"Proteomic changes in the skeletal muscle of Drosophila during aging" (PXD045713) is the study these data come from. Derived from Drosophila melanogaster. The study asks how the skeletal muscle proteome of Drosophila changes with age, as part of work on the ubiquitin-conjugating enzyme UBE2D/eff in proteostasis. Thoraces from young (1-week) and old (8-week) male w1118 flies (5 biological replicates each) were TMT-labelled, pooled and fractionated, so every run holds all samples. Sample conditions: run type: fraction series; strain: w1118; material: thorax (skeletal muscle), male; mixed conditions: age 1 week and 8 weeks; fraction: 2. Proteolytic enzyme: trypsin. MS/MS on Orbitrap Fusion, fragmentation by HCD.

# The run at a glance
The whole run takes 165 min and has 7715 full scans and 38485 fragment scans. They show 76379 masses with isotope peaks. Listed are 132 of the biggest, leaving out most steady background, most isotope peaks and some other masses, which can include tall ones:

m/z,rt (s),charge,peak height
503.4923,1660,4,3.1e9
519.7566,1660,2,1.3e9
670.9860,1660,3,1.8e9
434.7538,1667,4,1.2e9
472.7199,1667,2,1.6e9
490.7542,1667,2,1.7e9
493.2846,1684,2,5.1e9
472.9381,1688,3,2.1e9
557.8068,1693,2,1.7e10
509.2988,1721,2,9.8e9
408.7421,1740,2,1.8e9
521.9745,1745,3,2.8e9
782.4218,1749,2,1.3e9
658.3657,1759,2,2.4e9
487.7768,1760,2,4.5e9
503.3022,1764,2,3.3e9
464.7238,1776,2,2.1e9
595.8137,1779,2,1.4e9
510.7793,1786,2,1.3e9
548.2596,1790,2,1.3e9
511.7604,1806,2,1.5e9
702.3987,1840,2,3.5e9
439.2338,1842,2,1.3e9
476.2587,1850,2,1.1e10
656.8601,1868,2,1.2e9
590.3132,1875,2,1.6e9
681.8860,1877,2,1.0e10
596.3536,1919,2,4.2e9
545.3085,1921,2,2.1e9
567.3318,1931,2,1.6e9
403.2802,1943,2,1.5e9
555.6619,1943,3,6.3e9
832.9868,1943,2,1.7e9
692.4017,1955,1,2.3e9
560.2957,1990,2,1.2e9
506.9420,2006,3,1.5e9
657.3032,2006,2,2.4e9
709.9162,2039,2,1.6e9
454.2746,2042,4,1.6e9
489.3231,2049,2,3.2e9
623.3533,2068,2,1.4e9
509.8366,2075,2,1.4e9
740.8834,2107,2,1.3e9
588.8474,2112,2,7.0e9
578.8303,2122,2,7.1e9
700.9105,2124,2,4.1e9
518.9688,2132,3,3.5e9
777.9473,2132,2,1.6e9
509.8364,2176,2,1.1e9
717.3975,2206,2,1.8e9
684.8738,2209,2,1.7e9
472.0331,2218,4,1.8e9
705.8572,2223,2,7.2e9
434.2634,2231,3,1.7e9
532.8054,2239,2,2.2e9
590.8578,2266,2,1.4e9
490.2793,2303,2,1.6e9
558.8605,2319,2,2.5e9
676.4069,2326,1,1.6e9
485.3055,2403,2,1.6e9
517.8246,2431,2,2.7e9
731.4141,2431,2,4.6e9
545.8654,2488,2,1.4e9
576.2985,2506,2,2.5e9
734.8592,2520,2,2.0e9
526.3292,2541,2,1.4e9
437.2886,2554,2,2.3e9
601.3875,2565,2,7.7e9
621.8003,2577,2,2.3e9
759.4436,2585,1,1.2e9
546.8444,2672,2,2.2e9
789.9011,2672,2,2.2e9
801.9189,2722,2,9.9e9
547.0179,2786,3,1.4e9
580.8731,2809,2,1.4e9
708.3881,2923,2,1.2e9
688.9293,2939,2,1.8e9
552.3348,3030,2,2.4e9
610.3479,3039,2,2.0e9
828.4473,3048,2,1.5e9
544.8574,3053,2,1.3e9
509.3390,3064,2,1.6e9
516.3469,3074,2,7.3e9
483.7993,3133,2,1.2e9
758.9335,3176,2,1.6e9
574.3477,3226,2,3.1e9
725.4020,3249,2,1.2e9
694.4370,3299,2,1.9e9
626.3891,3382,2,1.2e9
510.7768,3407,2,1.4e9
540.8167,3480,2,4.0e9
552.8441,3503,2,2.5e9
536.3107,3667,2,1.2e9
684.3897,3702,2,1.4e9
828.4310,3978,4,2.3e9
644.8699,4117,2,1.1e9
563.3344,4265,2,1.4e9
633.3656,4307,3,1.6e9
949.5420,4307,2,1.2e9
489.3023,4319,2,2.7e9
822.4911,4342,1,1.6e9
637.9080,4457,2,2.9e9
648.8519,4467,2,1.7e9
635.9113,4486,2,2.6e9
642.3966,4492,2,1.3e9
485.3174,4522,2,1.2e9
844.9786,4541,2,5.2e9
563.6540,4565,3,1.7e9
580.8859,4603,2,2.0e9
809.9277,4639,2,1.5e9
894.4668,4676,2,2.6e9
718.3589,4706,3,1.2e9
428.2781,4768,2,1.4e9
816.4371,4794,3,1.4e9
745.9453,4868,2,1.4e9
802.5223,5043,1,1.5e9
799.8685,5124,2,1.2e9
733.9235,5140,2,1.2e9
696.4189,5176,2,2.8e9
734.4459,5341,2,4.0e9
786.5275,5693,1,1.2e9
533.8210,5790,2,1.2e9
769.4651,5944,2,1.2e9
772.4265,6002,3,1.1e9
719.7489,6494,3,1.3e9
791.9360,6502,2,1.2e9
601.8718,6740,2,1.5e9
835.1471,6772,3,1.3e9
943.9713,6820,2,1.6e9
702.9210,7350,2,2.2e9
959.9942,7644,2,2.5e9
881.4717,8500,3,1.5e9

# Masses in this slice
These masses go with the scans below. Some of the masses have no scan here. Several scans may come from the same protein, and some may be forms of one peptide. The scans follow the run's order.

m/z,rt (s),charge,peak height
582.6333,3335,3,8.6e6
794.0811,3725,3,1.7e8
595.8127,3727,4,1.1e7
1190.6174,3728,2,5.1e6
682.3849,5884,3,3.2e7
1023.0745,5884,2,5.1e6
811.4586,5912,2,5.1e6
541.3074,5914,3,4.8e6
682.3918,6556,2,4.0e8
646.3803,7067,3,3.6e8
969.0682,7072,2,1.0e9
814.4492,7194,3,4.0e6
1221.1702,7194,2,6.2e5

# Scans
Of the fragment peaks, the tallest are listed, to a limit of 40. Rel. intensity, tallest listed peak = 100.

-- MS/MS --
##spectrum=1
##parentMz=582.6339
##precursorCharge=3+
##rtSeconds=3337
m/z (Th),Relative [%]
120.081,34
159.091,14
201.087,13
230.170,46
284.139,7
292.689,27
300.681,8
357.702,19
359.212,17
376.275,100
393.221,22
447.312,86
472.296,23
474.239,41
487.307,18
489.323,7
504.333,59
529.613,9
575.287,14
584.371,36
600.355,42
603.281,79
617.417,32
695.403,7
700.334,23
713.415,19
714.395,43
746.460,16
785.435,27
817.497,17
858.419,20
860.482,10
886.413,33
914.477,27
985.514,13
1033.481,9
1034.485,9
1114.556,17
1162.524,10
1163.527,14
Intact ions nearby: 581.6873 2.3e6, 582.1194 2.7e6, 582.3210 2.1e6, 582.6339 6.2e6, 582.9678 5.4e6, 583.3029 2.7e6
Fragment matches: [(376.275, "y(1)"), (447.312, "y(2)"), (584.371, "y(3)"), (292.689, "y(3)^2+"), (713.415, "y(4)"), (860.482, "y(5)"), (359.212, "b(1)"), (474.239, "b(2)"), (603.281, "b(3)"), (700.334, "b(4)"), (886.413, "b(5)"), (1033.481, "b(6)"), (1162.524, "b(7)"), (695.403, "y(4)-H2O"), (575.287, "a(3)"), (858.419, "a(5)"), (284.139, "internal PW"), (120.081, "F immonium"), (159.091, "W immonium"), (230.170, "tag ion"), (1034.485, "b(6) 13C"), (1163.527, "b(7) 13C")]
Assignment: (tmt)-EDEPWFEHAK(tmt) - 99%
Protein: Death-associated inhibitor of apoptosis 2 (Diap2, Q24307)

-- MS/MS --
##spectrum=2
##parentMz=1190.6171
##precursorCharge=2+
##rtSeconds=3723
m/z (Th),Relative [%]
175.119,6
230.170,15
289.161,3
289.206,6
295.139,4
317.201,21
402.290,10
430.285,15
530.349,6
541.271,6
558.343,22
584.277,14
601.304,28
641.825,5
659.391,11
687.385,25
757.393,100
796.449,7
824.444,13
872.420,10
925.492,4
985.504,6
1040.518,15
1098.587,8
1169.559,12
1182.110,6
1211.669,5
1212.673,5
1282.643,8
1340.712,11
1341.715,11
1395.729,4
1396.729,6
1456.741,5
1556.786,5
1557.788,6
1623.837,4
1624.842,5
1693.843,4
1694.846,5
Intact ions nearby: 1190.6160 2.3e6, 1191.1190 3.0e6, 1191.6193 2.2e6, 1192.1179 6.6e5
Fragment matches: [(175.119, "y(1)"), (289.161, "y(3)"), (601.304, "y(6)"), (757.393, "y(8)"), (872.420, "y(9)"), (985.504, "y(10)"), (1098.587, "y(11)"), (1211.669, "y(12)"), (1340.712, "y(13)"), (1556.786, "y(15)"), (1693.843, "y(16)"), (317.201, "b(1)"), (430.285, "b(2)"), (558.343, "b(3)"), (687.385, "b(4)"), (824.444, "b(5)"), (925.492, "b(6)"), (1040.518, "b(7)"), (1169.559, "b(8)"), (1282.643, "b(9)"), (1395.729, "b(10)"), (1623.837, "b(12)"), (584.277, "y(6)-NH3"), (289.206, "a(1)"), (402.290, "a(2)"), (530.349, "a(3)"), (659.391, "a(4)"), (796.449, "a(5)"), (1182.110, "precursor-NH3^2+"), (230.170, "tag ion"), (1212.673, "y(12) 13C"), (1341.715, "y(13) 13C"), (1396.729, "b(10) 13C"), (1557.788, "y(15) 13C"), (1624.842, "b(12) 13C"), (1694.846, "y(16) 13C")]
Assignment: (tmt)-SIQEHTDEILIDGVPSQGGR - 99%
Protein: Protein Turandot C (TotC, Q8IN43)

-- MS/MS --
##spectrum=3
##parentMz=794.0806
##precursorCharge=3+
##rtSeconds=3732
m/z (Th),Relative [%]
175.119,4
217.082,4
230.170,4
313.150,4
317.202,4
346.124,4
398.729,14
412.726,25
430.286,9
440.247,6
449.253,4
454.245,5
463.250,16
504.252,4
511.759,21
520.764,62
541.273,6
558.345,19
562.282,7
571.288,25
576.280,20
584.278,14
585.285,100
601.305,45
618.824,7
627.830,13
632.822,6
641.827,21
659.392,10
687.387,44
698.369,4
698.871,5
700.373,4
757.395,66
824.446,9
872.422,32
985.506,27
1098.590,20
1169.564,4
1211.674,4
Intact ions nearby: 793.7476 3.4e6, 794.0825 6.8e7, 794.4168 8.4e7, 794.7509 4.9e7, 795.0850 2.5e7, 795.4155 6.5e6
Same neutral mass as scan 2, in a different charge state and at about the same time. The peaks in common include that scan's b(8), y(1), y(6), y(8), y(9), y(10), y(11) and y(12).
Fragment matches: [(175.119, "y(1)"), (504.252, "y(5)"), (601.305, "y(6)"), (700.373, "y(7)"), (757.395, "y(8)"), (872.422, "y(9)"), (985.506, "y(10)"), (1098.590, "y(11)"), (1211.674, "y(12)"), (317.202, "b(1)"), (430.286, "b(2)"), (558.345, "b(3)"), (687.387, "b(4)"), (824.446, "b(5)"), (412.726, "b(5)^2+"), (463.250, "b(6)^2+"), (520.764, "b(7)^2+"), (1169.564, "b(8)"), (585.285, "b(8)^2+"), (641.827, "b(9)^2+"), (698.369, "b(10)^2+"), (584.278, "y(6)-NH3"), (454.245, "b(6)-H2O^2+"), (511.759, "b(7)-H2O^2+"), (576.280, "b(8)-H2O^2+"), (632.822, "b(9)-H2O^2+"), (659.392, "a(4)"), (217.082, "internal TD"), (313.150, "internal PSQ"), (346.124, "internal TDE"), (230.170, "tag ion"), (698.871, "b(10)^2+ 13C")]
Assignment: (tmt)-SIQEHTDEILIDGVPSQGGR - 99%
Protein: Protein Turandot C (TotC, Q8IN43)

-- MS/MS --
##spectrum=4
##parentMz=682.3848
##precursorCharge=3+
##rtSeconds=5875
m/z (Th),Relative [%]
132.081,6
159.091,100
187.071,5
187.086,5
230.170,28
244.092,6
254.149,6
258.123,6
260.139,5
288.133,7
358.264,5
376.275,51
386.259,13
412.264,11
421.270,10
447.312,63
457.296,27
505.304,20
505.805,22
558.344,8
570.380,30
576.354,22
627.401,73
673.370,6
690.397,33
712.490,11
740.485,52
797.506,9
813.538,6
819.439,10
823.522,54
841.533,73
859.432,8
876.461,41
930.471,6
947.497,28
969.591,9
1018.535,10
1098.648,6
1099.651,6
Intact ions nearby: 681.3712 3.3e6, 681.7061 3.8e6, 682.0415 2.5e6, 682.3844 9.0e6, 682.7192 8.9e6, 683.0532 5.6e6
Fragment matches: [(376.275, "y(1)"), (447.312, "y(2)"), (576.354, "y(3)"), (690.397, "y(4)"), (819.439, "y(5)"), (876.461, "y(6)"), (947.497, "y(7)"), (1018.535, "y(8)"), (386.259, "b(2)"), (457.296, "b(3)"), (570.380, "b(4)"), (627.401, "b(5)"), (740.485, "b(6)"), (841.533, "b(7)"), (1098.648, "b(9)"), (558.344, "y(3)-H2O"), (673.370, "y(4)-NH3"), (859.432, "y(6)-NH3"), (930.471, "y(7)-NH3"), (823.522, "b(7)-H2O"), (358.264, "a(2)"), (712.490, "a(6)"), (813.538, "a(7)"), (187.071, "internal GE"), (244.092, "internal EN"), (258.123, "internal WA"), (260.139, "internal TW-CO"), (288.133, "internal TW"), (159.091, "W immonium"), (230.170, "tag ion"), (1099.651, "b(9) 13C")]
Assignment: (tmt)-GVALGLTWAAGENEAK(tmt) - 99%
Protein: LD30995p (Dmel\CG10098, Q9VI64)

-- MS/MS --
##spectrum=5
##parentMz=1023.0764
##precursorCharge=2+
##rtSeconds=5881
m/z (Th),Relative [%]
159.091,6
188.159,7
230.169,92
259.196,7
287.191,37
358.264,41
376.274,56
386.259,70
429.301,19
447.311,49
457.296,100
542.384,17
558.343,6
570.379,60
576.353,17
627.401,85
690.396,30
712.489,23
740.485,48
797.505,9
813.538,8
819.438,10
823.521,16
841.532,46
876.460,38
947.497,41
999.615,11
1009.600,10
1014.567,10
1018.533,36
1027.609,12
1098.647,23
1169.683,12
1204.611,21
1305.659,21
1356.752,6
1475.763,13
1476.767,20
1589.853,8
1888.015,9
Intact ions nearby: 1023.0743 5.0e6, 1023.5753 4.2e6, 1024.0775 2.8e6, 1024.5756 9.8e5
Same neutral mass as scan 4, at another charge and at about the same time. Shared peaks include scan 4's y(1), y(2), y(3), y(4), y(5), y(6), y(7) and y(8).
Fragment matches: [(376.274, "y(1)"), (447.311, "y(2)"), (576.353, "y(3)"), (690.396, "y(4)"), (819.438, "y(5)"), (876.460, "y(6)"), (947.497, "y(7)"), (1018.533, "y(8)"), (1204.611, "y(9)"), (1305.659, "y(10)"), (1475.763, "y(12)"), (287.191, "b(1)"), (386.259, "b(2)"), (457.296, "b(3)"), (570.379, "b(4)"), (627.401, "b(5)"), (740.485, "b(6)"), (841.532, "b(7)"), (1027.609, "b(8)"), (1098.647, "b(9)"), (1169.683, "b(10)"), (558.343, "y(3)-H2O"), (823.521, "b(7)-H2O"), (1009.600, "b(8)-H2O"), (259.196, "a(1)"), (358.264, "a(2)"), (429.301, "a(3)"), (542.384, "a(4)"), (712.489, "a(6)"), (813.538, "a(7)"), (999.615, "a(8)"), (1014.567, "precursor-NH3^2+"), (159.091, "W immonium"), (230.169, "tag ion"), (1476.767, "y(12) 13C")]
Assignment: (tmt)-GVALGLTWAAGENEAK(tmt) - 99%
Protein: LD30995p (Dmel\CG10098, Q9VI64)

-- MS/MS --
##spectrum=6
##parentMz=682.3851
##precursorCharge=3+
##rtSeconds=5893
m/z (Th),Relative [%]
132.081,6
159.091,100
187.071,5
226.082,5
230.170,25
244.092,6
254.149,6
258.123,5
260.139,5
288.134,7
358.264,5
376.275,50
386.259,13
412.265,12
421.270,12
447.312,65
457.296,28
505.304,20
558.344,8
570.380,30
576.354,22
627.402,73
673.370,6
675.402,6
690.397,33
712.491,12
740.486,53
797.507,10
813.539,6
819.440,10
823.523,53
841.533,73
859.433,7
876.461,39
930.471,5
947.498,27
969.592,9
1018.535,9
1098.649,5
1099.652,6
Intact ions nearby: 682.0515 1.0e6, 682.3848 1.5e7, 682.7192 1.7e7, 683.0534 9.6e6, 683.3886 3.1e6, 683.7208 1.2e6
The same precursor as scan 4 and at about the same time. Shared peaks include that scan's y(1), y(2), y(3), y(4), y(5), y(6), y(7) and y(8).
Fragment matches: [(376.275, "y(1)"), (447.312, "y(2)"), (576.354, "y(3)"), (690.397, "y(4)"), (819.440, "y(5)"), (876.461, "y(6)"), (947.498, "y(7)"), (1018.535, "y(8)"), (386.259, "b(2)"), (457.296, "b(3)"), (570.380, "b(4)"), (627.402, "b(5)"), (740.486, "b(6)"), (841.533, "b(7)"), (1098.649, "b(9)"), (558.344, "y(3)-H2O"), (673.370, "y(4)-NH3"), (859.433, "y(6)-NH3"), (930.471, "y(7)-NH3"), (823.523, "b(7)-H2O"), (358.264, "a(2)"), (712.491, "a(6)"), (813.539, "a(7)"), (187.071, "internal GE"), (226.082, "internal EN-H2O"), (244.092, "internal EN"), (258.123, "internal WA"), (260.139, "internal TW-CO"), (288.134, "internal TW"), (159.091, "W immonium"), (230.170, "tag ion"), (1099.652, "b(9) 13C")]
Assignment: (tmt)-GVALGLTWAAGENEAK(tmt) - 99%
Protein: LD30995p (Dmel\CG10098, Q9VI64)

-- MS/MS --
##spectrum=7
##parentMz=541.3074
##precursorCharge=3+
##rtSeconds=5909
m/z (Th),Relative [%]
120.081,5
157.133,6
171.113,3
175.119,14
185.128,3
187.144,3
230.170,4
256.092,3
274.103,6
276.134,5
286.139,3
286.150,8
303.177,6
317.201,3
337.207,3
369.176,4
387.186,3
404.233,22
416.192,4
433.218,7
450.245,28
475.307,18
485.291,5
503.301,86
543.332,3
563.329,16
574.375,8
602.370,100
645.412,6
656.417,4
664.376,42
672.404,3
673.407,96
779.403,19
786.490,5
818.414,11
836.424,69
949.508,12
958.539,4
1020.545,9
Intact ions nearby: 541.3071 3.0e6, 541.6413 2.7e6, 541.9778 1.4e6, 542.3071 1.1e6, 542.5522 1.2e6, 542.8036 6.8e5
Fragment matches: [(175.119, "y(1)"), (303.177, "y(2)"), (450.245, "y(3)"), (563.329, "y(4)"), (664.376, "y(5)"), (779.403, "y(6)"), (836.424, "y(7)"), (949.508, "y(8)"), (1020.545, "y(9)"), (317.201, "b(1)"), (404.233, "b(2)"), (503.301, "b(3)"), (602.370, "b(4)"), (673.407, "b(5)"), (786.490, "b(6)"), (958.539, "b(8)"), (286.150, "y(2)-NH3"), (433.218, "y(3)-NH3"), (818.414, "y(7)-H2O"), (485.291, "b(3)-H2O"), (475.307, "a(3)"), (574.375, "a(4)"), (645.412, "a(5)"), (157.133, "internal AL-CO"), (171.113, "internal VA"), (185.128, "internal AL"), (256.092, "internal GDT-H2O"), (274.103, "internal GDT"), (276.134, "internal FQ"), (286.139, "internal LGD"), (387.186, "internal LGDT"), (120.081, "F immonium"), (230.170, "tag ion")]
Assignment: (tmt)-SSVVALGDTLFQR - 99%
Protein: Secretory 16, isoform I (Sec16, X2JEM2)

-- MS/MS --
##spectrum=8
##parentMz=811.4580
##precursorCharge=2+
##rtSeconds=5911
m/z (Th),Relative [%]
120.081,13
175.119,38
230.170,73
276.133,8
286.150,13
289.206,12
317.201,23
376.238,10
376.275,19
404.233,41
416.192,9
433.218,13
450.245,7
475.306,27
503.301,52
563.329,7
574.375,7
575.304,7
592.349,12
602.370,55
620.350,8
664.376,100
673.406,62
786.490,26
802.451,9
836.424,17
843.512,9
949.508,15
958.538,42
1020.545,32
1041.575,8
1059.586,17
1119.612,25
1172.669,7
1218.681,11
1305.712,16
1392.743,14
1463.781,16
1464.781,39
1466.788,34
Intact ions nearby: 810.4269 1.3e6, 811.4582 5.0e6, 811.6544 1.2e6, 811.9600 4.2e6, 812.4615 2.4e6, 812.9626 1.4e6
The same neutral mass as scan 7, at another charge and at about the same time. Recurring here: scan 7's b(8), y(1), y(3), y(4), y(5), y(7), y(8) and y(9).
Fragment matches: [(175.119, "y(1)"), (450.245, "y(3)"), (563.329, "y(4)"), (664.376, "y(5)"), (836.424, "y(7)"), (949.508, "y(8)"), (1020.545, "y(9)"), (1119.612, "y(10)"), (1218.681, "y(11)"), (1305.712, "y(12)"), (317.201, "b(1)"), (404.233, "b(2)"), (503.301, "b(3)"), (602.370, "b(4)"), (673.406, "b(5)"), (786.490, "b(6)"), (843.512, "b(7)"), (958.538, "b(8)"), (1059.586, "b(9)"), (1172.669, "b(10)"), (286.150, "y(2)-NH3"), (433.218, "y(3)-NH3"), (1041.575, "b(9)-H2O"), (289.206, "a(1)"), (376.238, "a(2)"), (475.306, "a(3)"), (574.375, "a(4)"), (802.451, "precursor-H2O^2+"), (276.133, "internal FQ"), (120.081, "F immonium"), (230.170, "tag ion")]
Assignment: (tmt)-SSVVALGDTLFQR - 99%
Protein: Secretory 16, isoform I (Sec16, X2JEM2)

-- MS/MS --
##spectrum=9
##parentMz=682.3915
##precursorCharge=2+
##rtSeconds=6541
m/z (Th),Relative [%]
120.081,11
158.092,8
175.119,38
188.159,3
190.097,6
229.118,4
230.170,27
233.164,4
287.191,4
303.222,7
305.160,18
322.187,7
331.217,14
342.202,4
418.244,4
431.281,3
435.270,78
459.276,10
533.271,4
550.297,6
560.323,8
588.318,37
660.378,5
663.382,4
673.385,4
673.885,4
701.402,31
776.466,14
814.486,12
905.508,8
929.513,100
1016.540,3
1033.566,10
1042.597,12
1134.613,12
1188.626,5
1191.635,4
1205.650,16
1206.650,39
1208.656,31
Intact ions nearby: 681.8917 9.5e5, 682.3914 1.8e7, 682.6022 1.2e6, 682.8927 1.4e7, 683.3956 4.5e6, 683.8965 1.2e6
Fragment matches: [(175.119, "y(1)"), (322.187, "y(2)"), (435.270, "y(3)"), (550.297, "y(4)"), (663.382, "y(5)"), (776.466, "y(6)"), (905.508, "y(7)"), (1033.566, "y(8)"), (331.217, "b(1)"), (459.276, "b(2)"), (588.318, "b(3)"), (701.402, "b(4)"), (814.486, "b(5)"), (929.513, "b(6)"), (1042.597, "b(7)"), (158.092, "y(1)-NH3"), (305.160, "y(2)-NH3"), (418.244, "y(3)-NH3"), (533.271, "y(4)-NH3"), (1016.540, "y(8)-NH3"), (303.222, "a(1)"), (431.281, "a(2)"), (560.323, "a(3)"), (673.385, "precursor-H2O^2+"), (673.885, "precursor-NH3^2+"), (229.118, "internal LD"), (342.202, "internal LLD"), (120.081, "F immonium"), (230.170, "tag ion")]
Assignment: (tmt)-TQELLDIFR - 99%
Protein: Protein Turandot C (TotC, Q8IN43)

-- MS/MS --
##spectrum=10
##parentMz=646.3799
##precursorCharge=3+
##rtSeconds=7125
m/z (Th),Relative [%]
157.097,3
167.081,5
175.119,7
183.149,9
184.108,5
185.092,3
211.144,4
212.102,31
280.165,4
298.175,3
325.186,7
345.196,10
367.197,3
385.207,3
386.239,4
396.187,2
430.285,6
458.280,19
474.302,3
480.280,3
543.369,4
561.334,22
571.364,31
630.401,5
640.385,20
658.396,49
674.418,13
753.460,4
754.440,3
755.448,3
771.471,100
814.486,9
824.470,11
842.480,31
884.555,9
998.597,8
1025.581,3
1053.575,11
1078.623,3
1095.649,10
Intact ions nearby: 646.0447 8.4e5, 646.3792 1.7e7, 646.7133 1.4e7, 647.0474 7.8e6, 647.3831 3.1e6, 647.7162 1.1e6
Fragment matches: [(175.119, "y(1)"), (474.302, "y(4)"), (561.334, "y(5)"), (674.418, "y(6)"), (771.471, "y(7)"), (386.239, "y(7)^2+"), (884.555, "y(8)"), (998.597, "y(9)"), (1095.649, "y(10)"), (345.196, "b(1)"), (458.280, "b(2)"), (571.364, "b(3)"), (658.396, "b(4)"), (755.448, "b(5)"), (842.480, "b(6)"), (1053.575, "b(8)"), (753.460, "y(7)-H2O"), (754.440, "y(7)-NH3"), (1078.623, "y(10)-NH3"), (824.470, "b(6)-H2O"), (430.285, "a(2)"), (543.369, "a(3)"), (630.401, "a(4)"), (814.486, "a(6)"), (1025.581, "a(8)"), (157.097, "internal SP-CO"), (167.081, "internal SP-H2O"), (183.149, "internal LP-CO"), (184.108, "internal PN-CO"), (185.092, "internal SP"), (211.144, "internal LP"), (212.102, "internal PN"), (280.165, "internal LSP-H2O"), (298.175, "internal LSP"), (325.186, "internal PNL"), (385.207, "internal LSPS"), (396.187, "internal PSPN")]
Assignment: (tmt)-DLLSPSPNLPISSIVR - 99%
Protein: Mf5 protein (Mf, Q9VFC7)

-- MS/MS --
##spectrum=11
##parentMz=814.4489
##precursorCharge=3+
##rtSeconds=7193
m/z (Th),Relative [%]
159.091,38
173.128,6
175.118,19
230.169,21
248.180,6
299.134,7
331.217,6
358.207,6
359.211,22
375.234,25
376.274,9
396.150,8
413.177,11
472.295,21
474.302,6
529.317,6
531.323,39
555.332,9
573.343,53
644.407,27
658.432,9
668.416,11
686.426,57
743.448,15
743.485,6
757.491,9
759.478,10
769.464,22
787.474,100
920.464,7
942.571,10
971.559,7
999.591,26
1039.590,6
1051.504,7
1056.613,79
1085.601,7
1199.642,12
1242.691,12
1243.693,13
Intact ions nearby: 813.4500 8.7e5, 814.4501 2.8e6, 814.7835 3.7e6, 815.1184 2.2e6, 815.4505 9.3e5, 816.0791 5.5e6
Fragment matches: [(175.118, "y(1)"), (375.234, "y(3)"), (474.302, "y(4)"), (531.323, "y(5)"), (644.407, "y(6)"), (757.491, "y(7)"), (942.571, "y(9)"), (999.591, "y(10)"), (1056.613, "y(11)"), (1242.691, "y(12)"), (359.211, "b(1)"), (472.295, "b(2)"), (573.343, "b(3)"), (686.426, "b(4)"), (787.474, "b(5)"), (971.559, "b(7)"), (1085.601, "b(8)"), (1199.642, "b(9)"), (358.207, "y(3)-NH3"), (1039.590, "y(11)-NH3"), (555.332, "b(3)-H2O"), (668.416, "b(4)-H2O"), (769.464, "b(5)-H2O"), (331.217, "a(1)"), (658.432, "a(4)"), (759.478, "a(5)"), (299.134, "internal PSN"), (413.177, "internal PSNN"), (159.091, "W immonium"), (230.169, "tag ion"), (1243.693, "y(12) 13C")]
Assignment: (tmt)-ELTLTPSNNWGGQGLLGVSIR - 99%
Protein: Grasp65 (Grasp65, Q9VW57)

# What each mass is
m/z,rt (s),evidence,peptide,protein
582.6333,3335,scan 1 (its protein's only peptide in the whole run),(tmt)-EDEPWFEHAK(tmt),Diap2 (rests on one peptide)
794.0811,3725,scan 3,(tmt)-SIQEHTDEILIDGVPSQGGR,TotC
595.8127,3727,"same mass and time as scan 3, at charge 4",(tmt)-SIQEHTDEILIDGVPSQGGR,TotC
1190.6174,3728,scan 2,(tmt)-SIQEHTDEILIDGVPSQGGR,TotC
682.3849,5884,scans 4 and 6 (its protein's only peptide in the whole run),(tmt)-GVALGLTWAAGENEAK(tmt),LD30995p (Q9VI64) (rests on one peptide)
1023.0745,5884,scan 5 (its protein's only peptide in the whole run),(tmt)-GVALGLTWAAGENEAK(tmt),LD30995p (Q9VI64) (rests on one peptide)
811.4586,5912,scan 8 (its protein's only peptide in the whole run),(tmt)-SSVVALGDTLFQR,Sec16 (rests on one peptide)
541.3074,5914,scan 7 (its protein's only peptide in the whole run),(tmt)-SSVVALGDTLFQR,Sec16 (rests on one peptide)
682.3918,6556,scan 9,(tmt)-TQELLDIFR,TotC
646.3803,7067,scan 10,(tmt)-DLLSPSPNLPISSIVR,Mf5 protein (Q9VFC7)
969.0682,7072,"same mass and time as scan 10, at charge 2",(tmt)-DLLSPSPNLPISSIVR,Mf5 protein (Q9VFC7)
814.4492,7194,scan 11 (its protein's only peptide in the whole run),(tmt)-ELTLTPSNNWGGQGLLGVSIR,Grasp65 (rests on one peptide)
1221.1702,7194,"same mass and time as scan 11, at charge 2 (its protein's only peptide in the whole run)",(tmt)-ELTLTPSNNWGGQGLLGVSIR,Grasp65 (rests on one peptide)

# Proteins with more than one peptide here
- Scans 2, 3 and 9: 2 peptides of Protein Turandot C (TotC, Q8IN43). These scans cover residues 51-59 and 76-95 of its 129 residues.